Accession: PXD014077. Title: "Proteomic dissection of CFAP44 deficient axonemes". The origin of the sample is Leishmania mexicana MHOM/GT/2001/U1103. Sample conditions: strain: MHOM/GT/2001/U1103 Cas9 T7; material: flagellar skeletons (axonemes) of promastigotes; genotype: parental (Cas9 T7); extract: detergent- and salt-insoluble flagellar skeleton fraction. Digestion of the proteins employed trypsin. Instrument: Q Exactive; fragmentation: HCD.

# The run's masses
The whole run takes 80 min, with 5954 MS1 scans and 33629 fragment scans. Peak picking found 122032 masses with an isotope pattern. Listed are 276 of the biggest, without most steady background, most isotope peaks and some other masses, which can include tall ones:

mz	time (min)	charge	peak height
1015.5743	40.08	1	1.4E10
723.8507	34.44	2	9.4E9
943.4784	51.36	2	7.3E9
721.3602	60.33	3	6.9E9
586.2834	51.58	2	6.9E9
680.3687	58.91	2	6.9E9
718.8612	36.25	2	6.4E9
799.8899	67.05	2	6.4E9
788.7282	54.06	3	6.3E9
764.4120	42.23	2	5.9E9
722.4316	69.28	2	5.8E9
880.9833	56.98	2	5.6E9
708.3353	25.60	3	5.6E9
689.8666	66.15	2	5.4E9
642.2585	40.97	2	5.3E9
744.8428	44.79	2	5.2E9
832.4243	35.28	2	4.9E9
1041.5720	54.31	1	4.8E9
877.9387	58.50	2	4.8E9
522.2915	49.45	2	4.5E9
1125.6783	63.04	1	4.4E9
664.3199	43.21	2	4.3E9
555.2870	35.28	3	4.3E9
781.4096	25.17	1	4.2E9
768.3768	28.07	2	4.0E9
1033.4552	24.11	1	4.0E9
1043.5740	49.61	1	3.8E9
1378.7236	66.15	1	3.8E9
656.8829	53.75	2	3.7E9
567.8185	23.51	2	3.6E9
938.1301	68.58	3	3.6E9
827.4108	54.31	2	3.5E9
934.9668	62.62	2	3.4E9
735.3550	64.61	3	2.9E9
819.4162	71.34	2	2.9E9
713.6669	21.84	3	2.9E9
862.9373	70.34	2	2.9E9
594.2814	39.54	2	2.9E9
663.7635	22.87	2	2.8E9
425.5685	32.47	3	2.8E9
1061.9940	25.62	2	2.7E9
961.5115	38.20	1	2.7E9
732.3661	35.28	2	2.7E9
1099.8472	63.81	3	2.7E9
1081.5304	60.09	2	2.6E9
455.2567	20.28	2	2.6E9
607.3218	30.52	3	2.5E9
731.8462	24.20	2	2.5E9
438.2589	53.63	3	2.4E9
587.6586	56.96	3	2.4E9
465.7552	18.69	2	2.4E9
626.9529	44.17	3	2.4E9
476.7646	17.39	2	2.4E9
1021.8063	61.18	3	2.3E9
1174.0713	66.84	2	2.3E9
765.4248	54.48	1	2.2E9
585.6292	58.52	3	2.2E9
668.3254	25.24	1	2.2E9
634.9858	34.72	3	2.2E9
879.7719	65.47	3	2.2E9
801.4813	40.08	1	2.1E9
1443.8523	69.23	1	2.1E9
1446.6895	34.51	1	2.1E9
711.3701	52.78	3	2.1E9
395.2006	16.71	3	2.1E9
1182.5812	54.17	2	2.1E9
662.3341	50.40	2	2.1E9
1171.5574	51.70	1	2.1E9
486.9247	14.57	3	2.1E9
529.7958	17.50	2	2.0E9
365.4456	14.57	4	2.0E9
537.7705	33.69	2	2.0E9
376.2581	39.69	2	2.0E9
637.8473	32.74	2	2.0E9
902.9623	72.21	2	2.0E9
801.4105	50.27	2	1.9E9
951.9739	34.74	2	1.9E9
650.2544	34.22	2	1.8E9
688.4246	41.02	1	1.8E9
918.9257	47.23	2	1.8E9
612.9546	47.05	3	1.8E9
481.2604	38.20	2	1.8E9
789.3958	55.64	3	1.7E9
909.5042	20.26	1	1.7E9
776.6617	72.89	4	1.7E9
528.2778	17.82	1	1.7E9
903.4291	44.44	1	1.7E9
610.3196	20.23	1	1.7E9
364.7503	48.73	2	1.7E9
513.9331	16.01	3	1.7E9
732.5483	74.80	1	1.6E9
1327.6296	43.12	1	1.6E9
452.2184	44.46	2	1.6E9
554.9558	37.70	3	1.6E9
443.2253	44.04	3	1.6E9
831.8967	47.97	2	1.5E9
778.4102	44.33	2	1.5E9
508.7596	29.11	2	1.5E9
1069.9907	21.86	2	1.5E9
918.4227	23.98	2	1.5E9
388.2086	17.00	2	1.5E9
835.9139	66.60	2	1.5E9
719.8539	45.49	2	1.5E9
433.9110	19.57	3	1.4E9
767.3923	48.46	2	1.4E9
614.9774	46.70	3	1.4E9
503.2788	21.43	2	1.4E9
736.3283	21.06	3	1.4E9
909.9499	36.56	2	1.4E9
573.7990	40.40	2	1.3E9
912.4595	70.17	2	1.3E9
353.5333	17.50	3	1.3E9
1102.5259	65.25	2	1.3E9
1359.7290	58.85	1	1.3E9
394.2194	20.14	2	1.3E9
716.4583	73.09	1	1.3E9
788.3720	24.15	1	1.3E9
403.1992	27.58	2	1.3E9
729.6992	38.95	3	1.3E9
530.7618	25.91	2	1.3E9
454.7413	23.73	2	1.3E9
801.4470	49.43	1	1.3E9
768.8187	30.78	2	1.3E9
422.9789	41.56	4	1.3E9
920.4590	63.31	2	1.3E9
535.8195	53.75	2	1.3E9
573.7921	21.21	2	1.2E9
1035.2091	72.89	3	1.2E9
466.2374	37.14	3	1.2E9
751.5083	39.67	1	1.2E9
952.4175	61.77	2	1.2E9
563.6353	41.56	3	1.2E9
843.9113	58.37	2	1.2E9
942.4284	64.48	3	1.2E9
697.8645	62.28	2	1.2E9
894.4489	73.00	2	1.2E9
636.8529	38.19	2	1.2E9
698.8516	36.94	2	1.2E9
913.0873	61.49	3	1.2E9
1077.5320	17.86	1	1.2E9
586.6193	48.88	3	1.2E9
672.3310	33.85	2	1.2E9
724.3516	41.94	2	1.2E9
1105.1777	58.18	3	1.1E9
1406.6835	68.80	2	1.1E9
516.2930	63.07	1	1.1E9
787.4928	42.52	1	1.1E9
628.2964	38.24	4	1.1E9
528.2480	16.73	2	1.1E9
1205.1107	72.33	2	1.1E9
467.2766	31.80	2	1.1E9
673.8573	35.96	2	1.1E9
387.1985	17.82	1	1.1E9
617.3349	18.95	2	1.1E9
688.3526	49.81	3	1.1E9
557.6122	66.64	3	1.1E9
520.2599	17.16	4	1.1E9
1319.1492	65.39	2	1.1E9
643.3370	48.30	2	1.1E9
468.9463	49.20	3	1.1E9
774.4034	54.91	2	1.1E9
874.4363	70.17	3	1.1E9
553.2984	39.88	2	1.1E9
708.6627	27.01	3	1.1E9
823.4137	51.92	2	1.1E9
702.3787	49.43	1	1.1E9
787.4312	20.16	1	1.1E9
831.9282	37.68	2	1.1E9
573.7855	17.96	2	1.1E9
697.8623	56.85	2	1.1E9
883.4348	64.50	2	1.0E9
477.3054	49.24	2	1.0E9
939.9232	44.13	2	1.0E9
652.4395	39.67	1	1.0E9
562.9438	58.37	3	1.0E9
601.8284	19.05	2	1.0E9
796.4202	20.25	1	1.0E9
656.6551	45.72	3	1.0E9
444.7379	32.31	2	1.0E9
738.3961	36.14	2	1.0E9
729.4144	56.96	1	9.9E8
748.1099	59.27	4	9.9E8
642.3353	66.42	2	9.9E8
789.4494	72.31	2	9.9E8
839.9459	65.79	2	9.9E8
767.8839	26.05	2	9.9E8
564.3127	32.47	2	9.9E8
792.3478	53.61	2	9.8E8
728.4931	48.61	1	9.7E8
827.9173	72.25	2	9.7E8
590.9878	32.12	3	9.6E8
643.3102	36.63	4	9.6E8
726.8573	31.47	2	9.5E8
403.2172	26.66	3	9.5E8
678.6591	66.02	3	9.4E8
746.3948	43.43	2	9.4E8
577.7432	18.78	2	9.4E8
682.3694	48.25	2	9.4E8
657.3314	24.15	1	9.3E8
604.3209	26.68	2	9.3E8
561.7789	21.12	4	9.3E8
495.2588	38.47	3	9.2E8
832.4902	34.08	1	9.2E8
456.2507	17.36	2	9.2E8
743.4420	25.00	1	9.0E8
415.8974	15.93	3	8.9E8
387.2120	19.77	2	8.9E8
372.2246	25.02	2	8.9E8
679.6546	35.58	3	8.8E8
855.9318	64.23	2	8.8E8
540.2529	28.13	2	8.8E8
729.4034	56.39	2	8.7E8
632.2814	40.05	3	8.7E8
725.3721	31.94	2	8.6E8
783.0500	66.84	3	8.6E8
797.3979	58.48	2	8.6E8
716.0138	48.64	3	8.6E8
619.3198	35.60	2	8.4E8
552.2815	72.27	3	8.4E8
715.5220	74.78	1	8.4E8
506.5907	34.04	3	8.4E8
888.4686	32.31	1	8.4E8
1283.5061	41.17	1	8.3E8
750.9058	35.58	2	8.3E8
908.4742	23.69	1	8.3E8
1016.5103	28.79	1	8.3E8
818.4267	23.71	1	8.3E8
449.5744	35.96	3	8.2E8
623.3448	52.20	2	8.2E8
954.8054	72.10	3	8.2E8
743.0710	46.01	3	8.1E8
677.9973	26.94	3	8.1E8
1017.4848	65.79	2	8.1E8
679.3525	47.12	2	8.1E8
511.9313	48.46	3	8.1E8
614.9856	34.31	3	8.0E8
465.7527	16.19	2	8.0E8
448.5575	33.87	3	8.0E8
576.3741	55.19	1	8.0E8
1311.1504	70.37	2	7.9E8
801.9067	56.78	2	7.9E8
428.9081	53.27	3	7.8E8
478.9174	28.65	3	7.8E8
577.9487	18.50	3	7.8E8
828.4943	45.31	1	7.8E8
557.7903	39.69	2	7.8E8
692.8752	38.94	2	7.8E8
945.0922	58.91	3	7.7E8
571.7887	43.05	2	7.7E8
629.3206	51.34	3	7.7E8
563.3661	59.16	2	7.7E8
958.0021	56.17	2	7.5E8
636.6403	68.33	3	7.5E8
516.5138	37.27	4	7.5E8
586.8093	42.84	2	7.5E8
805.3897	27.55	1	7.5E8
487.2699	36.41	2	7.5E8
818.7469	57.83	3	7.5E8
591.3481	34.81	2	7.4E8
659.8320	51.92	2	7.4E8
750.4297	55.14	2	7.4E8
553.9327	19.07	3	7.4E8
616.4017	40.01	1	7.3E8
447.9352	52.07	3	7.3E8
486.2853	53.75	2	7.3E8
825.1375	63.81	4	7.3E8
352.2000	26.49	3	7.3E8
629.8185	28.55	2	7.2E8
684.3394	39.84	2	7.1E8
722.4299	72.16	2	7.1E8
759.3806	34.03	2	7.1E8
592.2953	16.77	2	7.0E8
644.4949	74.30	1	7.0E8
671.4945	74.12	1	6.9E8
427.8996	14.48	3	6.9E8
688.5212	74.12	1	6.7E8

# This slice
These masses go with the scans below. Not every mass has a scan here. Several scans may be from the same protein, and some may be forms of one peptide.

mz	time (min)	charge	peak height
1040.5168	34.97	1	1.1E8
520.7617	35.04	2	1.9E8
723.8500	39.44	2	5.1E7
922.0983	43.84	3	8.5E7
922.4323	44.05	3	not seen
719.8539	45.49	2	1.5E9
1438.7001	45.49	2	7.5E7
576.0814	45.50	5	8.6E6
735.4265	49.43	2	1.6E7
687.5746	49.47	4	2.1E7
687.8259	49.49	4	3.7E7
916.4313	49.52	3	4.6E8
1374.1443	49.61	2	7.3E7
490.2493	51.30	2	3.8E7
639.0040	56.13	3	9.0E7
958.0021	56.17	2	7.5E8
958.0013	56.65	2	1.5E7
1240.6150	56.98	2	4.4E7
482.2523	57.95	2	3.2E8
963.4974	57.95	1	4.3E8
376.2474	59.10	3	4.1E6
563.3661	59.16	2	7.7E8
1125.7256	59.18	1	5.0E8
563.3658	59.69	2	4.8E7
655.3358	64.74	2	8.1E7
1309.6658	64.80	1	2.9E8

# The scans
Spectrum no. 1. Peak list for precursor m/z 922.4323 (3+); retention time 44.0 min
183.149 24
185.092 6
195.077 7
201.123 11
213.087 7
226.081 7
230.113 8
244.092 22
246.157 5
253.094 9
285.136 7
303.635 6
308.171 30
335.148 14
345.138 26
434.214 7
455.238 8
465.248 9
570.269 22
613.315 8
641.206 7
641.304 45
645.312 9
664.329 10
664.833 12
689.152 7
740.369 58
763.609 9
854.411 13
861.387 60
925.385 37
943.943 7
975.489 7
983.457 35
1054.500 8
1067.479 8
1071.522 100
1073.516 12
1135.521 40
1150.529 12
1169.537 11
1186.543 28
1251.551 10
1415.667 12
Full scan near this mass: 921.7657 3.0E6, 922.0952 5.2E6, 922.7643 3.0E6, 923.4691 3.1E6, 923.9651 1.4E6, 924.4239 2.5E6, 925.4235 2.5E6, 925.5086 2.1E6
Matches:
  VAHFDAVNETTVTQDPISEQM(ox)VC(cam)R with an M+2 precursor (prob. 90%)
Identified fragments: 1071.52 = y9-CH4SO, 861.39 = y7-CH4SO, 740.37 = b7, 641.30 = b6, 1135.52 = y9, 925.39 = y7, 983.46 = b9, 308.17 = b3, 1186.54 = y10-CH4SO, 345.14 = internal-NET, 570.27 = b5, 335.15 = y2, 854.41 = b8, 645.31 = y5-CH4SO, 455.24 = b4, 1067.48 = b10-NH3, 434.21 = y3

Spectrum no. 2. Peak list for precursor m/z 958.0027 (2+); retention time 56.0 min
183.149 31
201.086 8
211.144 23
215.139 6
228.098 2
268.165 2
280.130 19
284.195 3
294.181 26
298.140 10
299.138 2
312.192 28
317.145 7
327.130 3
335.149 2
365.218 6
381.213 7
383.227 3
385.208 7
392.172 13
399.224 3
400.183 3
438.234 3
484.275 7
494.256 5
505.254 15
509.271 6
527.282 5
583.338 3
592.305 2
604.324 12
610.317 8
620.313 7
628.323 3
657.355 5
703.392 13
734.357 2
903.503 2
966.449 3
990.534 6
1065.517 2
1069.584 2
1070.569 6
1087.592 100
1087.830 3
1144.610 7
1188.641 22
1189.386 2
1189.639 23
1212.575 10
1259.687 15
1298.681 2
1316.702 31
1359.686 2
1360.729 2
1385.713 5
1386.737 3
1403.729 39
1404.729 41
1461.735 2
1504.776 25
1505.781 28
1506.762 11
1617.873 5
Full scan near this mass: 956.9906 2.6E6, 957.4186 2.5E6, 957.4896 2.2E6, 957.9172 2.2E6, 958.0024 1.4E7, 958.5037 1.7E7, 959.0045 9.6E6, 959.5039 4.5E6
Matches:
  EAPLTSGATPSSIVVLGC(cam)R (prob. 99%)
Identified fragments: 1087.59 = y10, 1404.73 = y14+i, 1403.73 = y14, 1316.70 = y13, 183.15 = internal-PL-CO, 1505.78 = y15+i, 312.19 = internal-PLT, 294.18 = internal-PLT-H2O, 1504.78 = y15, 211.14 = internal-PL, 1189.64 = y11+i, 1188.64 = y11, 280.13 = b3-H2O, 1259.69 = y12, 505.25 = y4, 392.17 = y3, 703.39 = y6, 604.32 = y5, 298.14 = b3, 201.09 = b2, 385.21 = internal-PSSI, 317.15 = internal-TSGA, 484.28 = internal-PSSIV, 990.53 = y9, 1070.57 = y10-NH3, 215.14 = internal-LT, 494.26 = b5-H2O, 1617.87 = y16, 527.28 = internal-PLTSGA, 1385.71 = y14-H2O, 383.23 = internal-APLT, 399.22 = internal-PLTS, 903.50 = y8, 335.15 = y2, 1069.58 = y10-H2O, 1298.68 = y13-H2O

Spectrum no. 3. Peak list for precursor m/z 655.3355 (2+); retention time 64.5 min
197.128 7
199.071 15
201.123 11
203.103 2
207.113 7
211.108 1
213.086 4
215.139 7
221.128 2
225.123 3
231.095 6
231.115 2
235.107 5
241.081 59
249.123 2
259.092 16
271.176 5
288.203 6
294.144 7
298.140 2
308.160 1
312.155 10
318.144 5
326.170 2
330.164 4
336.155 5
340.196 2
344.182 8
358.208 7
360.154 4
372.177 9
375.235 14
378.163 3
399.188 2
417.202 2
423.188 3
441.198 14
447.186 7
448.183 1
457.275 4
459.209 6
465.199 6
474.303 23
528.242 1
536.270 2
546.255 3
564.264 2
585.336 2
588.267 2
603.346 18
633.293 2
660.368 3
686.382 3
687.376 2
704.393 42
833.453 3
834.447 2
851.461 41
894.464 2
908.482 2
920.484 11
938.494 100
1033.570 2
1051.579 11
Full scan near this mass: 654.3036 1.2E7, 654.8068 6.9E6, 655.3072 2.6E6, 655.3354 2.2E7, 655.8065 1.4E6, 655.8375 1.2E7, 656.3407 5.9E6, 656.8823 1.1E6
Matches:
  (ac)-SEISFTEVSLR (prob. 99%)
Identified fragments: 938.49 = y8, 241.08 = b2-H2O, 704.39 = y6, 851.46 = y7, 474.30 = y4, 603.35 = y5, 259.09 = b2, 441.20 = b4-H2O, 375.24 = y3, 1051.58 = y9, 920.48 = y8-H2O, 201.12 = internal-IS, 312.16 = internal-EIS-H2O, 372.18 = b3, 344.18 = a3, 358.21 = y3-NH3, 207.11 = internal-SF-CO, 459.21 = b4, 288.20 = y2, 231.10 = a2, 465.20 = internal-SFTE, 336.16 = internal-SFT, 318.14 = internal-SFT-H2O, 235.11 = internal-SF, 271.18 = y2-NH3, 457.28 = y4-NH3, 360.15 = internal-FTE-H2O, 330.16 = internal-EIS, 686.38 = y6-H2O, 833.45 = y7-H2O, 378.16 = internal-FTE, 249.12 = internal-FT, 585.34 = y5-H2O, 1033.57 = y9-H2O, 231.12 = internal-FT-H2O, 588.27 = b5-H2O, 221.13 = internal-FT-CO

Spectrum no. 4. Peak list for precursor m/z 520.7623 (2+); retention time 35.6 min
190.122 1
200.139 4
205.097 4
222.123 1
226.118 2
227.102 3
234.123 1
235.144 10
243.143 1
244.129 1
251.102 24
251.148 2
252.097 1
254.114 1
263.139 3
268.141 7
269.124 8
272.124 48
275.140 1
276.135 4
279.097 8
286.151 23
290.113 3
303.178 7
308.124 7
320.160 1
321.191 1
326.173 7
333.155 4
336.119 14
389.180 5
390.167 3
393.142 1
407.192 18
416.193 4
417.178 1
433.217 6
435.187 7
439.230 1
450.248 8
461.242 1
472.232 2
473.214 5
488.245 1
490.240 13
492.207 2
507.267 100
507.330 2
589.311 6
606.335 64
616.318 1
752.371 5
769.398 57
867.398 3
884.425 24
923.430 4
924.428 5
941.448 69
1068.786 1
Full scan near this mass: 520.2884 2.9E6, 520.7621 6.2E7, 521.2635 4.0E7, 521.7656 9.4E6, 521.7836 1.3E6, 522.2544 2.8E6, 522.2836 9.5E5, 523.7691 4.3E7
Matches:
  VGDYVGFQR (prob. 99%)
Identified fragments: 507.27 = y4, 941.45 = y8, 606.34 = y5, 769.40 = y6, 272.12 = b3, 884.43 = y7, 251.10 = internal-DY-CO, 286.15 = y2-NH3, 407.19 = a4, 336.12 = internal-GDY, 490.24 = y4-NH3, 235.14 = internal-YV-CO, 450.25 = y3, 279.10 = internal-DY, 303.18 = y2, 435.19 = b4, 589.31 = y5-NH3, 433.22 = y3-NH3, 924.43 = y8-NH3, 752.37 = y6-NH3, 205.10 = internal-GF, 276.14 = internal-FQ, 333.16 = internal-GFQ, 923.43 = y8-H2O, 263.14 = internal-YV, 867.40 = y7-NH3, 320.16 = internal-YVG, 244.13 = a3, 417.18 = b4-H2O, 254.11 = b3-H2O

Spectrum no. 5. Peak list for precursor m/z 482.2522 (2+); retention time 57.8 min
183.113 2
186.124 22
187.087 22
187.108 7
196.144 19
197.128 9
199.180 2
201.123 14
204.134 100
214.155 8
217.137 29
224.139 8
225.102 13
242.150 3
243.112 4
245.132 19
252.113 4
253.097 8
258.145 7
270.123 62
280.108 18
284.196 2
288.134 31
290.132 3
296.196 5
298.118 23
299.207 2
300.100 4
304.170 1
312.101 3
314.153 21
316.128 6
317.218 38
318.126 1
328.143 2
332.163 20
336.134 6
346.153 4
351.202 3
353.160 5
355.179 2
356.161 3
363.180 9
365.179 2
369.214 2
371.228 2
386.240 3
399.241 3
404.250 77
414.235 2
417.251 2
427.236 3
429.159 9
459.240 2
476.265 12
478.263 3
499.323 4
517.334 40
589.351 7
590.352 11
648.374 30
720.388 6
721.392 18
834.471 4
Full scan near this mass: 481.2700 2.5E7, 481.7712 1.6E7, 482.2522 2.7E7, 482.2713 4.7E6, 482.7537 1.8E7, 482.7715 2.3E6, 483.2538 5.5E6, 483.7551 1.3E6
Matches:
  EWMLSLGK (prob. 99%)
Identified fragments: 204.13 = y2, 404.25 = y4, 517.33 = y5, 317.22 = y3, 288.13 = a2, 648.37 = y6, 217.14 = internal-ML-CO, 298.12 = b2-H2O, 186.12 = y2-H2O, 314.15 = internal-MLS-H2O, 332.16 = internal-MLS, 245.13 = internal-ML, 201.12 = internal-LS, 429.16 = b3-H2O, 258.15 = internal-SLG, 187.11 = y2-NH3, 316.13 = b2, 499.32 = y5-H2O, 386.24 = y4-H2O, 290.13 = internal-WM-CO, 371.23 = internal-LSLG, 299.21 = y3-H2O, 183.11 = internal-LS-H2O, 318.13 = internal-WM
Probable second peptide in the scan: QLMLLGMR, 2+, precursor 481.27. Ions: 242.15 = b2, 363.18 = y3, 476.27 = y4, 589.35 = y5, 720.39 = y6

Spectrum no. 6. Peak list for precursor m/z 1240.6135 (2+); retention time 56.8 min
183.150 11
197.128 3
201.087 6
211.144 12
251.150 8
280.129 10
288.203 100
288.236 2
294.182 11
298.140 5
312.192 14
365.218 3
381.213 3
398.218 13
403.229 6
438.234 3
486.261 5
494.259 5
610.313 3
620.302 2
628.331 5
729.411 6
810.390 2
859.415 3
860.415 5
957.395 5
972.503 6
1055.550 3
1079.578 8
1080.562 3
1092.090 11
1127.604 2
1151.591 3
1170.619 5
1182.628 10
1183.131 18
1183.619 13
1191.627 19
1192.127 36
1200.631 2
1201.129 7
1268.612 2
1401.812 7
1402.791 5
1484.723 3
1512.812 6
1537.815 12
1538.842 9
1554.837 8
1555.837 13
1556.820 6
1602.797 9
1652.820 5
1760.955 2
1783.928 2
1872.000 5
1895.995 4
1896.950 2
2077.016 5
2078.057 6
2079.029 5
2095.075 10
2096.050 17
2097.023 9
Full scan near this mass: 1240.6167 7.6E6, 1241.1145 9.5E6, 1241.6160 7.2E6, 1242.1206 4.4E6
Against scan 2, this peptide measures about 565.22 Da heavier. The peaks in common include that scan's b2 and b3. Moved by the same mass: that scan's y3 to 957.40 (y7 here), y6 to 1268.61 (y10 here), y10 to 1652.82 (y14 here).
Matches:
  EAPLTSGATPSSIVVLGC(cam)RT(ph)DLR (prob. 95%)
Identified fragments: 288.20 = y2, 1192.13 = prec-H3PO4(2+)+i, 1191.63 = prec-H3PO4(2+), 312.19 = internal-PLT, 1555.84 = y14-H3PO4+i, 294.18 = internal-PLT-H2O, 280.13 = b3-H2O, 1554.84 = y14-H3PO4, 972.50 = y8-H3PO4, 403.23 = y3, 201.09 = b2, 486.26 = y4-H3PO4, 494.26 = b5-H2O, 957.40 = y7, 298.14 = b3, 1652.82 = y14, 859.42 = y7-H3PO4, 1268.61 = y10, 810.39 = b9-H2O

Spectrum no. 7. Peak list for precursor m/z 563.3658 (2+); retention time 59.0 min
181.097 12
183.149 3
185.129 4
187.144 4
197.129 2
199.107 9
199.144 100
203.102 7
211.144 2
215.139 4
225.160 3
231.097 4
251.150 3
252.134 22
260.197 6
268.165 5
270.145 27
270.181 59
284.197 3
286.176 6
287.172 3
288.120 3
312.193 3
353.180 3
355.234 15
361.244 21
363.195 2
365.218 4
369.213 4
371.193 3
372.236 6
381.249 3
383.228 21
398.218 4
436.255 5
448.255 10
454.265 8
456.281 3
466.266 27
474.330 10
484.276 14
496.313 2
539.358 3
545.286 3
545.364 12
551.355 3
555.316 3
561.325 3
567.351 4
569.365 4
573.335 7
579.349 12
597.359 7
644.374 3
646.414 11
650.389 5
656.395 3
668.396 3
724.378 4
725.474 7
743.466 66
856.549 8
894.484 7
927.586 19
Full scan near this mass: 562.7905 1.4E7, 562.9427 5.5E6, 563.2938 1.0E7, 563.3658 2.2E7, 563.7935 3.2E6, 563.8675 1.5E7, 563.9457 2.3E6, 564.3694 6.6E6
Matches:
  VVALPTALTLK (prob. 99%)
Identified fragments: 199.14 = b2, 743.47 = y7, 270.18 = b3, 270.15 = internal-PTA, 252.13 = internal-PTA-H2O, 383.23 = internal-ALPT, 361.24 = y3, 927.59 = y9, 484.28 = internal-PTALT, 545.36 = y5, 181.10 = internal-PT-H2O, 646.41 = y6, 474.33 = y4, 199.11 = internal-PT, 856.55 = y8, 597.36 = internal-PTALTL, 372.24 = y7(2+), 260.20 = y2, 286.18 = internal-TAL, 268.17 = internal-TAL-H2O, 185.13 = internal-AL, 187.14 = internal-LT-CO, 215.14 = internal-LT, 284.20 = internal-VAL, 381.25 = internal-VALP, 183.15 = internal-LP-CO, 312.19 = internal-LPT, 211.14 = internal-LP, 197.13 = internal-LT-H2O
Probable second peptide in the scan: LHFFM(ox)M(ox)GFAPLTSR, 3+, precursor 562.94. Ions: 251.15 = b2, 398.22 = b3, 545.29 = b4, 573.34 = y5, 644.37 = y6

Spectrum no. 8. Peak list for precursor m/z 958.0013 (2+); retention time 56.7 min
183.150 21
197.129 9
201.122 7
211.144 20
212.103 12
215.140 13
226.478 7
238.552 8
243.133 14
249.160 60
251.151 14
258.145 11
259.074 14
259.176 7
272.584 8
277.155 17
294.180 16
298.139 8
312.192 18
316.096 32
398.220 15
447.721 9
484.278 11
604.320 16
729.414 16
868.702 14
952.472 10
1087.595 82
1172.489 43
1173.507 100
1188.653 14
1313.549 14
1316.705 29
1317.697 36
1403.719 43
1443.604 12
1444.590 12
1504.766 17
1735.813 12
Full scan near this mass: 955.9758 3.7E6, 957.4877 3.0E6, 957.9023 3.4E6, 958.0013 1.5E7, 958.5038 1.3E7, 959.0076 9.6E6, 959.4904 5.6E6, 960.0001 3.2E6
The same precursor as scan 2. The peaks in common include scan 2's b3, y5, y10, y11, y13, y14 and y15.
Matches:
  EAPLTSGATPSSIVVLGC(cam)R (prob. 90%)
Identified fragments: 1087.60 = y10, 1403.72 = y14, 1317.70 = y13+i, 1316.71 = y13, 312.19 = internal-PLT, 1504.77 = y15, 604.32 = y5, 294.18 = internal-PLT-H2O, 1188.65 = y11, 484.28 = internal-PSSIV, 298.14 = b3

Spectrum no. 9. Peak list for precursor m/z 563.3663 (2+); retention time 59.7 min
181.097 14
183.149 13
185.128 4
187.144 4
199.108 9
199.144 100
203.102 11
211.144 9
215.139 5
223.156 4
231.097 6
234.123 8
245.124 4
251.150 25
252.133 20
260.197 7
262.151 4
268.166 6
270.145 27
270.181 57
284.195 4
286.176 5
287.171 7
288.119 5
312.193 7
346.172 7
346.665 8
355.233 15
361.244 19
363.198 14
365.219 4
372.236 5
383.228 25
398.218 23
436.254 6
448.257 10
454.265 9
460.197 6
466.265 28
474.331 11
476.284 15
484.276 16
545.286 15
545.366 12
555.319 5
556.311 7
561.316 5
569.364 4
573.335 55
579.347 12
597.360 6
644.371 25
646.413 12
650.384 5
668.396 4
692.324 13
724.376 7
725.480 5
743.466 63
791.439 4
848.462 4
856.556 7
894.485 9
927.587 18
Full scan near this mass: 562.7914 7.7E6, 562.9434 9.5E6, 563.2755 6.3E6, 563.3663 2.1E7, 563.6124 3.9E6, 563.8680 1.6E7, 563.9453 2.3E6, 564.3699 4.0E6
The same precursor as scan 7. Shared peaks include scan 7's y3, y4, y5, y6, y7, y7(2+), y8 and y9.
Matches:
  VVALPTALTLK (prob. 99%)
Identified fragments: 199.14 = b2, 743.47 = y7, 270.18 = b3, 270.15 = internal-PTA, 383.23 = internal-ALPT, 252.13 = internal-PTA-H2O, 361.24 = y3, 927.59 = y9, 484.28 = internal-PTALT, 646.41 = y6, 545.37 = y5, 474.33 = y4, 312.19 = internal-LPT, 856.56 = y8, 260.20 = y2, 268.17 = internal-TAL-H2O, 597.36 = internal-PTALTL, 286.18 = internal-TAL, 372.24 = y7(2+), 284.20 = internal-VAL
Probable second peptide in the scan: LHFFM(ox)M(ox)GFAPLTSR, 3+, precursor 562.94. Ions: 251.15 = b2, 262.15 = y2, 363.20 = y3, 398.22 = b3, 476.28 = y4, 545.29 = b4, 573.34 = y5, 644.37 = y6, 692.32 = b5, 791.44 = y7, 848.46 = y8

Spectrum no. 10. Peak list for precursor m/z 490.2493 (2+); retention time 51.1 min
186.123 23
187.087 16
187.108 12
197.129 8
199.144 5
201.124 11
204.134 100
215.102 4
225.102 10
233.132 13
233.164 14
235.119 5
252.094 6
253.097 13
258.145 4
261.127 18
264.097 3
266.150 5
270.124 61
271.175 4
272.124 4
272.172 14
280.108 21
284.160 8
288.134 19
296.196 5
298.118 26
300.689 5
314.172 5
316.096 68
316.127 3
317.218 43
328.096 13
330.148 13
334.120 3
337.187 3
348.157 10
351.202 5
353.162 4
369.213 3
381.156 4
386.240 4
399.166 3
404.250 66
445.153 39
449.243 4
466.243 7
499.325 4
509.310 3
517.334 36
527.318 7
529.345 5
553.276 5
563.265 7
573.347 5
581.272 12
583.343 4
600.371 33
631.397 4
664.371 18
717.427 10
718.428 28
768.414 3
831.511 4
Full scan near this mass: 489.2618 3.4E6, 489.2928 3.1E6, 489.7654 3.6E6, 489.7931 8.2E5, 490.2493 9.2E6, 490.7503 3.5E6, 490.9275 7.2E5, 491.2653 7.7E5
Relative to scan 5, this peptide measures about 15.99 Da heavier. Shared peaks include that scan's b2, y2, y3, y4 and y5. Moved by the same mass: that scan's y6 to 664.37.
Matches:
  EWM(ox)LSLGK (prob. 99%)
Identified fragments: 204.13 = y2, 404.25 = y4, 317.22 = y3, 445.15 = b3-H2O, 517.33 = y5, 600.37 = y6-CH4SO, 298.12 = b2-H2O, 186.12 = y2-H2O, 288.13 = a2, 261.13 = internal-M(ox)L, 664.37 = y6, 233.13 = internal-M(ox)L-CO, 330.15 = internal-M(ox)LS-H2O, 187.11 = y2-NH3, 201.12 = internal-LS, 348.16 = internal-M(ox)LS, 499.33 = y5-H2O, 258.15 = internal-SLG, 386.24 = y4-H2O, 334.12 = internal-WM(ox), 399.17 = b3-CH4SO, 316.13 = b2

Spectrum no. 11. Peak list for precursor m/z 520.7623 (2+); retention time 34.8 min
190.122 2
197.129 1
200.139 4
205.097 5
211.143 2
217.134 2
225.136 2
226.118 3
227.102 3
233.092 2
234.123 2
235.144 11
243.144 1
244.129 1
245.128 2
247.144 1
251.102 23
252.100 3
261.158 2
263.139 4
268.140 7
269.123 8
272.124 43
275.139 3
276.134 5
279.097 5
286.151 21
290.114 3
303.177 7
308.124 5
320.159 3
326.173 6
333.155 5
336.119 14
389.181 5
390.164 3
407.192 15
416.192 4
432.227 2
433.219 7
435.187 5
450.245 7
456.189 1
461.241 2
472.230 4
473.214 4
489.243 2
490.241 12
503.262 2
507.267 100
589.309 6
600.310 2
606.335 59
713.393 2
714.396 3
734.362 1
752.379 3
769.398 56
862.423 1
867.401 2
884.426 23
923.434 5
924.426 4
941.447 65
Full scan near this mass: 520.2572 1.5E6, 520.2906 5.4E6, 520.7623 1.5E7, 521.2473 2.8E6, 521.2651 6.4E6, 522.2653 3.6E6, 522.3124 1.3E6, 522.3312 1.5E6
Same precursor as scan 4. Shared peaks include that scan's b4, y2, y3, y4, y5, y6, y7 and y8.
Matches:
  VGDYVGFQR (prob. 99%)
Identified fragments: 507.27 = y4, 941.45 = y8, 606.34 = y5, 769.40 = y6, 272.12 = b3, 251.10 = internal-DY-CO, 884.43 = y7, 286.15 = y2-NH3, 407.19 = a4, 336.12 = internal-GDY, 490.24 = y4-NH3, 235.14 = internal-YV-CO, 450.25 = y3, 303.18 = y2, 433.22 = y3-NH3, 589.31 = y5-NH3, 279.10 = internal-DY, 435.19 = b4, 205.10 = internal-GF, 276.13 = internal-FQ, 923.43 = y8-H2O, 333.16 = internal-GFQ, 924.43 = y8-NH3, 263.14 = internal-YV, 752.38 = y6-NH3, 320.16 = internal-YVG, 867.40 = y7-NH3, 432.23 = internal-VGFQ, 244.13 = a3

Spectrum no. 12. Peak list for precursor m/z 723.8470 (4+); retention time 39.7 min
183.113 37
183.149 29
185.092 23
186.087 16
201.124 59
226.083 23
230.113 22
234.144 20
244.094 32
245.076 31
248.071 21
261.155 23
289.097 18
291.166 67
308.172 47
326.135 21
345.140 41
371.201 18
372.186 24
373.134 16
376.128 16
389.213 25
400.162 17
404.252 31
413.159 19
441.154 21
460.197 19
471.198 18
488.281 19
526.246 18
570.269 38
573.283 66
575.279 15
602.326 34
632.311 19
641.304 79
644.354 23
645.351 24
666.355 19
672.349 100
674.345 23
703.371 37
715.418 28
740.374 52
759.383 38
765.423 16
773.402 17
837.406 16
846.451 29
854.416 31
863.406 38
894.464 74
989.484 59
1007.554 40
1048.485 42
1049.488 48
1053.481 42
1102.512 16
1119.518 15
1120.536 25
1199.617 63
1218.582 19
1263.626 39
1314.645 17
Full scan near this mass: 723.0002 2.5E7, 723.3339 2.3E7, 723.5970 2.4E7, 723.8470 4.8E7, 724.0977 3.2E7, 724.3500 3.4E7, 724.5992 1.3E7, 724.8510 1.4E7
Matches:
  VAHFDAVNETTVTQDPISEQM(ox)VC(cam)RK with an M+1 precursor (prob. 85%)
Identified fragments: 641.30 = b6, 1199.62 = y10-CH4SO, 989.48 = y8-CH4SO, 740.37 = b7, 308.17 = b3, 1053.48 = y8, 345.14 = internal-NET, 1263.63 = y10, 863.41 = b16(2+), 570.27 = b5, 854.42 = b8, 645.35 = y5-CH4SO, 632.31 = y10(2+), 471.20 = internal-AHFD, 400.16 = internal-HFD, 1314.65 = y11-CH4SO, 837.41 = y6, 575.28 = y9-NH3(2+)

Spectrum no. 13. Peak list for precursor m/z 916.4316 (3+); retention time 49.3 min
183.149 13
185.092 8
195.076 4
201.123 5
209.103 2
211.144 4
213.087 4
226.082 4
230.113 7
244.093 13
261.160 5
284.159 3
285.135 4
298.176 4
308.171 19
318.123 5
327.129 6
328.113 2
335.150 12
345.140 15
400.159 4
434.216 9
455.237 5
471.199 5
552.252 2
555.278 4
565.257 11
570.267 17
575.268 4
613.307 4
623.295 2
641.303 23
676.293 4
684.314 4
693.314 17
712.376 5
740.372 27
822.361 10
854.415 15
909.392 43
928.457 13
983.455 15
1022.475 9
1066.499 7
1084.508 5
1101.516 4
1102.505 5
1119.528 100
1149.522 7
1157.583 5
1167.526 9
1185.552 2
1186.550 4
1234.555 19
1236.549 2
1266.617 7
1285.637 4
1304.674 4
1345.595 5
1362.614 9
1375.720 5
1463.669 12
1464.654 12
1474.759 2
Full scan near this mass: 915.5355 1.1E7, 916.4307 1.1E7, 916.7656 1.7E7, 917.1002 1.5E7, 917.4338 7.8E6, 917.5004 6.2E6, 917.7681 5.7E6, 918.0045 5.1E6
Matches:
  VAHFDAVNETTVTQDPISEQMVC(cam)R (prob. 99%)
Identified fragments: 1119.53 = y9, 909.39 = y7, 740.37 = b7, 641.30 = b6, 308.17 = b3, 1234.56 = y10, 570.27 = b5, 693.31 = y5, 345.14 = internal-NET, 854.42 = b8, 983.46 = b9, 183.15 = internal-PI-CO, 244.09 = internal-NE, 335.15 = y2, 1463.67 = y12, 565.26 = y4, 822.36 = y6, 434.22 = y3, 1022.48 = y8, 1362.61 = y11, 185.09 = internal-DP-CO, 230.11 = internal-TQ, 1066.50 = b10-H2O, 1266.62 = b12-H2O, 327.13 = internal-NET-H2O, 455.24 = b4, 1345.60 = y11-NH3, 471.20 = internal-AHFD, 712.38 = a7, 1102.51 = y9-NH3, 318.12 = y2-NH3, 201.12 = internal-TV, 1084.51 = b10, 1101.52 = y9-H2O, 226.08 = internal-NE-H2O, 211.14 = internal-PI, 555.28 = internal-PISEQ, 298.18 = internal-PIS, 613.31 = a6, 676.29 = y5-NH3, 285.14 = internal-HF, 213.09 = internal-DP, 400.16 = internal-HFD, 1185.55 = b11, 552.25 = b5-H2O, 623.30 = b6-H2O, 209.10 = internal-AH

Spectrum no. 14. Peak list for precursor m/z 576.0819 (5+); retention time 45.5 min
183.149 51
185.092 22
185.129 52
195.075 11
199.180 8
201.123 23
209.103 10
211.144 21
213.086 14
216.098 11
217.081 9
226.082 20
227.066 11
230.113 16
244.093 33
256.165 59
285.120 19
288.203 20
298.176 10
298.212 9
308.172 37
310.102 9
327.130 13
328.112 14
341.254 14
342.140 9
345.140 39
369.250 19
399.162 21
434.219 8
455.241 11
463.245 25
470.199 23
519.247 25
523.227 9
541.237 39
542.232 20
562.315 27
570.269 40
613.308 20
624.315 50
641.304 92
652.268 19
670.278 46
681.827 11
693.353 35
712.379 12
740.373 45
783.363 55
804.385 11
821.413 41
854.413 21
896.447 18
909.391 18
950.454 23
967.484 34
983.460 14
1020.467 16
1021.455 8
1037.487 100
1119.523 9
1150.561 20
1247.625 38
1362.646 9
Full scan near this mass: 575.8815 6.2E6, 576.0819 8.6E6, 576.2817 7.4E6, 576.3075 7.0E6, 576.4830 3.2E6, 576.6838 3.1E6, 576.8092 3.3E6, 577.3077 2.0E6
Matches:
  VAHFDAVNETTVTQDPISEQMVC(cam)RK with an M+1 precursor (prob. 99%)
Identified fragments: 1037.49 = y8, 641.30 = b6, 183.15 = internal-PI-CO, 624.32 = y10(2+), 740.37 = b7, 821.41 = y6, 570.27 = b5, 345.14 = internal-NET, 1247.63 = y10, 308.17 = b3, 693.35 = y5, 244.09 = internal-NE, 562.32 = y4, 519.25 = y8(2+), 463.25 = y3, 950.45 = y7, 201.12 = internal-TV, 185.09 = internal-DP-CO, 211.14 = internal-PI, 854.41 = b8, 226.08 = internal-NE-H2O, 613.31 = a6, 1150.56 = y9, 896.45 = y15(2+), 230.11 = internal-TQ, 1020.47 = y8-NH3, 983.46 = b9, 213.09 = internal-DP, 327.13 = internal-NET-H2O, 712.38 = a7, 216.10 = internal-NE-CO, 455.24 = b4, 681.83 = y11(2+), 804.39 = y6-NH3, 209.10 = internal-AH, 298.18 = internal-PIS, 1362.65 = y11, 217.08 = internal-SE

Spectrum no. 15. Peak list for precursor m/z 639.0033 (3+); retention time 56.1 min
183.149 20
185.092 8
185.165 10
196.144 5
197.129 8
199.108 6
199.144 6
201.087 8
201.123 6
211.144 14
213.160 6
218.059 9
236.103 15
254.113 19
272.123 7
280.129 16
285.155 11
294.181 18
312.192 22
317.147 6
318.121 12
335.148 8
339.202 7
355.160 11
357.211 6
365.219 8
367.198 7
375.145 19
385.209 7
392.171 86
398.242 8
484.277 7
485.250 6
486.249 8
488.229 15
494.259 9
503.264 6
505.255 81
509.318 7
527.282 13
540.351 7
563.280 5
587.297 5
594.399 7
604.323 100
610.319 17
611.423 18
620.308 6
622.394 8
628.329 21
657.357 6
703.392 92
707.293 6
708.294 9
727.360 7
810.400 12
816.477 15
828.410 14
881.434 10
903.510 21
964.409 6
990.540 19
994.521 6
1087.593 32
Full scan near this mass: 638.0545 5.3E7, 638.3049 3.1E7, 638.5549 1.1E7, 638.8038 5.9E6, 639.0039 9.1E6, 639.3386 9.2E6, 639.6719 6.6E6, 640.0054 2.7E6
Same neutral mass as scan 2, in a different charge state and at about the same time. Recurring here: scan 2's y2, y3, y4, y5, y6, y8, y9 and y10.
Matches:
  EAPLTSGATPSSIVVLGC(cam)R (prob. 99%)
Identified fragments: 604.32 = y5, 703.39 = y6, 392.17 = y3, 505.26 = y4, 1087.59 = y10, 312.19 = internal-PLT, 903.51 = y8, 183.15 = internal-PL-CO, 254.11 = internal-PSS-H2O, 990.54 = y9, 375.15 = y3-NH3, 294.18 = internal-PLT-H2O, 280.13 = b3-H2O, 816.48 = y7, 488.23 = y4-NH3, 211.14 = internal-PL, 828.41 = b9, 527.28 = internal-PLTSGA, 318.12 = y2-NH3, 810.40 = b9-H2O, 185.17 = internal-IV-CO, 218.06 = internal-GC(cam), 494.26 = b5-H2O, 201.09 = b2, 335.15 = y2, 185.09 = internal-PS, 272.12 = internal-PSS, 484.28 = internal-PSSIV, 385.21 = internal-PSSI, 727.36 = b8, 317.15 = internal-TSGA, 201.12 = internal-SI, 199.11 = internal-TP, 213.16 = internal-IV, 199.14 = internal-VV, 587.30 = y5-NH3

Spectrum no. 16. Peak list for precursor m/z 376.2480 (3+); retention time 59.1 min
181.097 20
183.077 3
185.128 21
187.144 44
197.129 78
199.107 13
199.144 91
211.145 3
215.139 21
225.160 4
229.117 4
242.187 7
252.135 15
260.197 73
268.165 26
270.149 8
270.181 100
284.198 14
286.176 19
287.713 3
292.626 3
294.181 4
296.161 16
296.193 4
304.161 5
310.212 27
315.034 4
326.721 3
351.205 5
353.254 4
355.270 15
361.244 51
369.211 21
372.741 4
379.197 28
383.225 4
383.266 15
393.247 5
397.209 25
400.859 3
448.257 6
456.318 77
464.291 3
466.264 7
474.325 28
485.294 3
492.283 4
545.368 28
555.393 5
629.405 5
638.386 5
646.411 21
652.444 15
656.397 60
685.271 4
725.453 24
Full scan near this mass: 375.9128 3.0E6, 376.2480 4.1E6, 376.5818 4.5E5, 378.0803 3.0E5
Matches:
  VVALPTALTLK with an M+1 precursor (prob. 99%)
Identified fragments: 270.18 = b3, 199.14 = b2, 197.13 = internal-LT-H2O, 456.32 = y4-H2O, 260.20 = y2, 361.24 = y3, 187.14 = internal-LT-CO, 545.37 = y5, 474.33 = y4, 268.17 = internal-TAL-H2O, 725.45 = y7-H2O, 646.41 = y6, 215.14 = internal-LT, 185.13 = internal-AL, 181.10 = internal-PT-H2O, 286.18 = internal-TAL, 355.27 = a4, 383.27 = b4, 284.20 = internal-VAL, 199.11 = internal-PT, 242.19 = a3, 464.29 = y9(2+), 211.15 = internal-LP

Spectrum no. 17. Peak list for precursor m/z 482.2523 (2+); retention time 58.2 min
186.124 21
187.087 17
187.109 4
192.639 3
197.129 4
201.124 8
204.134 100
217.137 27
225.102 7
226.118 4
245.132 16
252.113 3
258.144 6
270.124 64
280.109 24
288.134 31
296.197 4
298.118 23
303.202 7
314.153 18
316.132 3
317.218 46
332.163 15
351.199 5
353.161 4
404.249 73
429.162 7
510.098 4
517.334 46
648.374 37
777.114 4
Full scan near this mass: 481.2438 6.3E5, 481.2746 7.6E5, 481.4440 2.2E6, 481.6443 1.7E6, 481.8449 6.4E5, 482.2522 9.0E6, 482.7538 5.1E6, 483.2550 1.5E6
The same precursor as scan 5 and at about the same time. Recurring here: scan 5's b2, y2, y3, y4, y5 and y6.
Matches:
  EWMLSLGK (prob. 99%)
Identified fragments: 204.13 = y2, 404.25 = y4, 517.33 = y5, 317.22 = y3, 648.37 = y6, 288.13 = a2, 217.14 = internal-ML-CO, 298.12 = b2-H2O, 186.12 = y2-H2O, 314.15 = internal-MLS-H2O, 245.13 = internal-ML, 332.16 = internal-MLS, 201.12 = internal-LS, 429.16 = b3-H2O, 258.14 = internal-SLG, 187.11 = y2-NH3, 316.13 = b2

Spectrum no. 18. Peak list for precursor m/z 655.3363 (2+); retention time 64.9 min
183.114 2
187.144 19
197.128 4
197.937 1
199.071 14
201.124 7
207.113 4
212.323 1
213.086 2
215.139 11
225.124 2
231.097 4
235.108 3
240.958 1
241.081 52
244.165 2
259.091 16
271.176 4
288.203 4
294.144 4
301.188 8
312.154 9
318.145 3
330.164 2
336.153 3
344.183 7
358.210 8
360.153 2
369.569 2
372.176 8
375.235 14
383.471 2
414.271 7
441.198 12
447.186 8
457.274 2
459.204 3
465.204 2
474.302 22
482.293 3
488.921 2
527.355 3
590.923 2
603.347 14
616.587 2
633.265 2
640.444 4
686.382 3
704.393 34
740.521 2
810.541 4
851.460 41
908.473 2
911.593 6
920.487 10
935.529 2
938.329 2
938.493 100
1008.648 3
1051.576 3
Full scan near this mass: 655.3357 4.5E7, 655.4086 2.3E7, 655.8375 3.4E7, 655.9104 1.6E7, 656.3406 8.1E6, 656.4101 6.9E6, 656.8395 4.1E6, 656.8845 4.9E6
Same precursor as scan 3 and at about the same time. Recurring here: that scan's y2, y3, y4, y5, y6, y7, y8 and y9.
Matches:
  (ac)-SEISFTEVSLR (prob. 99%)
Identified fragments: 938.49 = y8, 241.08 = b2-H2O, 851.46 = y7, 704.39 = y6, 474.30 = y4, 259.09 = b2, 603.35 = y5, 375.24 = y3, 441.20 = b4-H2O, 920.49 = y8-H2O, 312.15 = internal-EIS-H2O, 372.18 = b3, 358.21 = y3-NH3, 344.18 = a3, 201.12 = internal-IS, 271.18 = y2-NH3, 207.11 = internal-SF-CO, 231.10 = a2, 288.20 = y2, 1051.58 = y9, 686.38 = y6-H2O, 336.15 = internal-SFT, 459.20 = b4, 318.15 = internal-SFT-H2O, 235.11 = internal-SF, 330.16 = internal-EIS, 457.27 = y4-NH3, 183.11 = internal-IS-H2O

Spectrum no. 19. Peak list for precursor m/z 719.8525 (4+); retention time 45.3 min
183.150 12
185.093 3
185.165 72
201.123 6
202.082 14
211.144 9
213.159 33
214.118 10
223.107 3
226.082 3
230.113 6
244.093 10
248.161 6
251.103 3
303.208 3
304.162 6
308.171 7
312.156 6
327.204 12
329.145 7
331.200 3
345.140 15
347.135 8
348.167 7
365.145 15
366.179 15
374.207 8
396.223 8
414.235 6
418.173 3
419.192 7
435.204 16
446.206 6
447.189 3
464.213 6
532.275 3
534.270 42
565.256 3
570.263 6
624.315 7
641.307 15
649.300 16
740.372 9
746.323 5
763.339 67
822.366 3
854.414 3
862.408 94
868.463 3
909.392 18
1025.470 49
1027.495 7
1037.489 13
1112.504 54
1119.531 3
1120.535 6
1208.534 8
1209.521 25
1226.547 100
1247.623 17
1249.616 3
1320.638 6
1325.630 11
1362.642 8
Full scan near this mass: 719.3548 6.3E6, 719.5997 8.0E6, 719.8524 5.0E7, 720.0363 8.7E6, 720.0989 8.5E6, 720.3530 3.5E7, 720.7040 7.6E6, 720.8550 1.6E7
Matches:
  VAHFDAVNETTVTQDPISEQMVC(cam)RK with an M+1 precursor (prob. 90%)
Identified fragments: 1247.62 = y10, 641.31 = b6, 1037.49 = y8, 740.37 = b7, 1362.64 = y11, 624.32 = y10(2+), 308.17 = b3, 419.19 = b8-NH3(2+), 312.16 = b6-H2O(2+), 570.26 = b5, 854.41 = b8, 303.21 = y2

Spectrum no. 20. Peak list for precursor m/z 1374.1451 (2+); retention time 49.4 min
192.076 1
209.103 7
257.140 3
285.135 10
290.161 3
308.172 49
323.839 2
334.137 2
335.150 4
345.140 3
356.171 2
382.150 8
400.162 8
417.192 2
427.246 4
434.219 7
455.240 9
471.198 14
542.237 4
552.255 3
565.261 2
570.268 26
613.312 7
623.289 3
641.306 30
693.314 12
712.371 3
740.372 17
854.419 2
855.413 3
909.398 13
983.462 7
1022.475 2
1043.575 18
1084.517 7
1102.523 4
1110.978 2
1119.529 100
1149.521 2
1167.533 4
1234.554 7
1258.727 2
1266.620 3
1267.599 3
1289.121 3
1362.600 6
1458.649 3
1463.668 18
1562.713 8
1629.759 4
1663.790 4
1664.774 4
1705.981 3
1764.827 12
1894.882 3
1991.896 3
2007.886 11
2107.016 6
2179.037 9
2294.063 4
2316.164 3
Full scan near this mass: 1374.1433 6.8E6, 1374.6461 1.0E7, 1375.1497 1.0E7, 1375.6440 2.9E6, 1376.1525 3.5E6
The same neutral mass as scan 13, in a different charge state and at about the same time. The peaks in common include that scan's y4, y5, y7, y8, y9, y10, y11 and y12.
Matches:
  VAHFDAVNETTVTQDPISEQMVC(cam)R (prob. 99%)
Identified fragments: 1119.53 = y9, 308.17 = b3, 641.31 = b6, 570.27 = b5, 1463.67 = y12, 740.37 = b7, 471.20 = internal-AHFD, 909.40 = y7, 693.31 = y5, 1764.83 = y15, 2007.89 = y17, 285.14 = internal-HF, 455.24 = b4, 400.16 = internal-HFD, 1562.71 = y13, 983.46 = b9, 1084.52 = b10, 613.31 = a6, 434.22 = y3, 209.10 = internal-AH, 1234.55 = y10, 1362.60 = y11, 2107.02 = y18, 427.25 = a4, 1167.53 = b11-H2O, 335.15 = y2, 1663.79 = y14, 1267.60 = b12-NH3, 290.16 = b3-H2O, 552.26 = b5-H2O, 257.14 = internal-HF-CO, 345.14 = internal-NET, 1266.62 = b12-H2O, 623.29 = b6-H2O, 565.26 = y4, 1022.48 = y8, 854.42 = b8, 334.14 = internal-FDA, 356.17 = internal-AHF, 417.19 = y3-NH3

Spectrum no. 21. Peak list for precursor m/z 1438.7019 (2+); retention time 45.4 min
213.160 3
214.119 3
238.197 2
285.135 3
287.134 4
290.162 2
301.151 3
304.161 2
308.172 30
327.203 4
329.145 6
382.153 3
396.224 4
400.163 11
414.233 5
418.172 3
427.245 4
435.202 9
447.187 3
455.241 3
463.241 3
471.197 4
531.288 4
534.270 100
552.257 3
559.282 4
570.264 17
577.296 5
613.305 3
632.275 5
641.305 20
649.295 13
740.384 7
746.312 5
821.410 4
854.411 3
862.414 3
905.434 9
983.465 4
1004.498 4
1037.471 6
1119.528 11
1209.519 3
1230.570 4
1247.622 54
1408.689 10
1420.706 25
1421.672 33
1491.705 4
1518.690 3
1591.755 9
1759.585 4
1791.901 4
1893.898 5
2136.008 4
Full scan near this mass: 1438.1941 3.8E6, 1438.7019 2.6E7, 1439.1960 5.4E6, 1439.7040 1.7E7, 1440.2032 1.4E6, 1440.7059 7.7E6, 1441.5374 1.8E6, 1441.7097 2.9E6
Matches:
  VAHFDAVNETTVTQDPISEQMVC(cam)RK with an M+1 precursor (prob. 99%)
Identified fragments: 1247.62 = y10, 308.17 = b3, 641.31 = b6, 570.26 = b5, 400.16 = internal-HFD, 1591.76 = y13, 740.38 = b7, 1037.47 = y8, 983.47 = b9, 1791.90 = y15, 2136.01 = y18, 427.25 = a4, 471.20 = internal-AHFD, 821.41 = y6, 552.26 = b5-H2O, 613.31 = a6, 854.41 = b8, 455.24 = b4, 463.24 = y3, 290.16 = b3-H2O

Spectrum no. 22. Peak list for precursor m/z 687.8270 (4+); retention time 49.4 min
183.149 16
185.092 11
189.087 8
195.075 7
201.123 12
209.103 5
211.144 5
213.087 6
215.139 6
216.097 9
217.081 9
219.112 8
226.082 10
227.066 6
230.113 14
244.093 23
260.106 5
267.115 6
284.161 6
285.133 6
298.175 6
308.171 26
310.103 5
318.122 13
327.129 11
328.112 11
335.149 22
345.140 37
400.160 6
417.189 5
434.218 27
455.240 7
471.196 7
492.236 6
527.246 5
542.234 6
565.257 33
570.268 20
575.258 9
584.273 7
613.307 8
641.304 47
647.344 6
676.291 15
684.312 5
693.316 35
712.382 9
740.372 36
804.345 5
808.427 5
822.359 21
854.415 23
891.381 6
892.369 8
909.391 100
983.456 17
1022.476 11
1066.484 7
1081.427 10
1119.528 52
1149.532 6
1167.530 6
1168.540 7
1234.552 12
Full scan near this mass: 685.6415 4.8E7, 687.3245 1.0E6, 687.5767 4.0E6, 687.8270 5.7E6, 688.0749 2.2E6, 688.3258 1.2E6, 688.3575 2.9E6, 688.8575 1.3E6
Matches:
  VAHFDAVNETTVTQDPISEQMVC(cam)R with an M+1 precursor (prob. 99%)
Identified fragments: 909.39 = y7, 1119.53 = y9, 641.30 = b6, 345.14 = internal-NET, 740.37 = b7, 693.32 = y5, 565.26 = y4, 434.22 = y3, 308.17 = b3, 854.42 = b8, 244.09 = internal-NE, 335.15 = y2, 822.36 = y6, 570.27 = b5, 983.46 = b9, 183.15 = internal-PI-CO, 676.29 = y5-NH3, 230.11 = internal-TQ, 318.12 = y2-NH3, 1234.55 = y10, 201.12 = internal-TV, 327.13 = internal-NET-H2O, 1022.48 = y8, 185.09 = internal-DP-CO, 226.08 = internal-NE-H2O, 216.10 = internal-NE-CO, 217.08 = internal-SE, 712.38 = a7, 892.37 = y7-NH3, 613.31 = a6, 189.09 = internal-SE-CO, 471.20 = internal-AHFD, 455.24 = b4, 584.27 = b11-H2O(2+), 213.09 = internal-DP, 891.38 = y7-H2O, 400.16 = internal-HFD, 492.24 = b9(2+), 298.18 = internal-PIS, 285.13 = internal-HF, 260.11 = internal-QM, 211.14 = internal-PI, 209.10 = internal-AH, 417.19 = y3-NH3, 804.35 = y6-H2O

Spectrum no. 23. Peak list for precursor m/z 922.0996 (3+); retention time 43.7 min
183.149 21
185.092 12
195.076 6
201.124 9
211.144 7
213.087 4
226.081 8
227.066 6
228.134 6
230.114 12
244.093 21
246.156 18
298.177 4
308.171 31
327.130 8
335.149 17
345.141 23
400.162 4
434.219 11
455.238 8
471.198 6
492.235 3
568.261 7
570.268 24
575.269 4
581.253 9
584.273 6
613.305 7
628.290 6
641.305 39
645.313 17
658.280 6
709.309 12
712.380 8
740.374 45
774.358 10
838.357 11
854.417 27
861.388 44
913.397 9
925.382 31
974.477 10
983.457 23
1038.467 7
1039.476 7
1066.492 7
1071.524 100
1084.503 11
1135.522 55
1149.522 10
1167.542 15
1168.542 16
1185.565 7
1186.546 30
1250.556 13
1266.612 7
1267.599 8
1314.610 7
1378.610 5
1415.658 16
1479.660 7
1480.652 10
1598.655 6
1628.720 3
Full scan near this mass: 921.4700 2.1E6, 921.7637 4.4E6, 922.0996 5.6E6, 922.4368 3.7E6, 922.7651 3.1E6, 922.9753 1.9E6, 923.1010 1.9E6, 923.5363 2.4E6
Matches:
  VAHFDAVNETTVTQDPISEQM(ox)VC(cam)R with an M+1 precursor (prob. 99%)
Identified fragments: 1071.52 = y9-CH4SO, 1135.52 = y9, 740.37 = b7, 861.39 = y7-CH4SO, 641.31 = b6, 925.38 = y7, 308.17 = b3, 1186.55 = y10-CH4SO, 854.42 = b8, 570.27 = b5, 345.14 = internal-NET, 983.46 = b9, 183.15 = internal-PI-CO, 244.09 = internal-NE, 645.31 = y5-CH4SO, 335.15 = y2, 1415.66 = y12-CH4SO, 1168.54 = b11-NH3, 1167.54 = b11-H2O, 1250.56 = y10, 230.11 = internal-TQ, 709.31 = y5, 185.09 = internal-DP-CO, 1084.50 = b10, 434.22 = y3, 838.36 = y6, 974.48 = y8-CH4SO, 774.36 = y6-CH4SO, 1480.65 = y12+i, 581.25 = y4, 201.12 = internal-TV, 1267.60 = b12-NH3, 327.13 = internal-NET-H2O, 226.08 = internal-NE-H2O, 455.24 = b4, 712.38 = a7, 1185.57 = b11, 613.31 = a6, 1479.66 = y12, 211.14 = internal-PI, 1066.49 = b10-H2O, 568.26 = y9(2+), 1266.61 = b12-H2O, 1039.48 = y8+i, 1038.47 = y8, 1314.61 = y11-CH4SO, 584.27 = b11-H2O(2+), 471.20 = internal-AHFD, 1378.61 = y11, 298.18 = internal-PIS, 400.16 = internal-HFD, 213.09 = internal-DP, 492.24 = b9(2+)

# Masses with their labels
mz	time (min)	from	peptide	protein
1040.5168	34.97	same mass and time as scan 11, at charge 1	VGDYVGFQR	Flagellar attachment zone protein 1 conserved domain-containing protein (E9AYH6)
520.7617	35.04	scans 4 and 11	VGDYVGFQR	Flagellar attachment zone protein 1 conserved domain-containing protein (E9AYH6)
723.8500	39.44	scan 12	VAHFDAVNETTVTQDPISEQM(ox)VC(cam)RK with an M+1 precursor	Flagellar attachment zone protein 1 conserved domain-containing protein (E9AYH6)
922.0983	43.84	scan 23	VAHFDAVNETTVTQDPISEQM(ox)VC(cam)R with an M+1 precursor	Flagellar attachment zone protein 1 conserved domain-containing protein (E9AYH6)
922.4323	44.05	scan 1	VAHFDAVNETTVTQDPISEQM(ox)VC(cam)R with an M+2 precursor	Flagellar attachment zone protein 1 conserved domain-containing protein (E9AYH6)
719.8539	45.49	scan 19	VAHFDAVNETTVTQDPISEQMVC(cam)RK with an M+1 precursor	Flagellar attachment zone protein 1 conserved domain-containing protein (E9AYH6)
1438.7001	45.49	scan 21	VAHFDAVNETTVTQDPISEQMVC(cam)RK with an M+1 precursor	Flagellar attachment zone protein 1 conserved domain-containing protein (E9AYH6)
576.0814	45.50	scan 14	VAHFDAVNETTVTQDPISEQMVC(cam)RK with an M+1 precursor	Flagellar attachment zone protein 1 conserved domain-containing protein (E9AYH6)
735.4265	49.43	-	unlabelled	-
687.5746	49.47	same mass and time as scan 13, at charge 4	VAHFDAVNETTVTQDPISEQMVC(cam)R	Flagellar attachment zone protein 1 conserved domain-containing protein (E9AYH6)
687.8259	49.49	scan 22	VAHFDAVNETTVTQDPISEQMVC(cam)R with an M+1 precursor	Flagellar attachment zone protein 1 conserved domain-containing protein (E9AYH6)
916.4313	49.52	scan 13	VAHFDAVNETTVTQDPISEQMVC(cam)R	Flagellar attachment zone protein 1 conserved domain-containing protein (E9AYH6)
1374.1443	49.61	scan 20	VAHFDAVNETTVTQDPISEQMVC(cam)R	Flagellar attachment zone protein 1 conserved domain-containing protein (E9AYH6)
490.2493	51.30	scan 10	EWM(ox)LSLGK	Flagellar attachment zone protein 1 conserved domain-containing protein (E9AYH6)
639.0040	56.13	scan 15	EAPLTSGATPSSIVVLGC(cam)R	Flagellar attachment zone protein 1 conserved domain-containing protein (E9AYH6)
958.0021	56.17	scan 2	EAPLTSGATPSSIVVLGC(cam)R	Flagellar attachment zone protein 1 conserved domain-containing protein (E9AYH6)
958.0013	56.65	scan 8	EAPLTSGATPSSIVVLGC(cam)R	Flagellar attachment zone protein 1 conserved domain-containing protein (E9AYH6)
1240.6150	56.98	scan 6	EAPLTSGATPSSIVVLGC(cam)RT(ph)DLR	Flagellar attachment zone protein 1 conserved domain-containing protein (E9AYH6)
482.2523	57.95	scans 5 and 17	EWMLSLGK	Flagellar attachment zone protein 1 conserved domain-containing protein (E9AYH6)
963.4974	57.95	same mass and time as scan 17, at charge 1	EWMLSLGK	Flagellar attachment zone protein 1 conserved domain-containing protein (E9AYH6)
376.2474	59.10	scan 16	VVALPTALTLK with an M+1 precursor	Flagellar attachment zone protein 1 conserved domain-containing protein (E9AYH6)
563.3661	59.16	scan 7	VVALPTALTLK	Flagellar attachment zone protein 1 conserved domain-containing protein (E9AYH6)
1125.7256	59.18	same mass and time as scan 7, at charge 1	VVALPTALTLK	Flagellar attachment zone protein 1 conserved domain-containing protein (E9AYH6)
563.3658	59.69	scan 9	VVALPTALTLK	Flagellar attachment zone protein 1 conserved domain-containing protein (E9AYH6)
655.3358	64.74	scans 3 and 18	(ac)-SEISFTEVSLR	Flagellar attachment zone protein 1 conserved domain-containing protein (E9AYH6)
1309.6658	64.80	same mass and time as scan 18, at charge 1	(ac)-SEISFTEVSLR	Flagellar attachment zone protein 1 conserved domain-containing protein (E9AYH6)

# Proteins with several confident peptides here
- Scans 1, 2, 3, 4, 5, 6, 7, 8, 9, 10, 11, 12, 13, 14, 15, 16, 17, 18, 19, 20, 21, 22 and 23: 8 peptides of Flagellar attachment zone protein 1 conserved domain-containing protein (LMXM_26_1960, E9AYH6). These scans cover residues 2-44 and 50-93 of its 801 residues.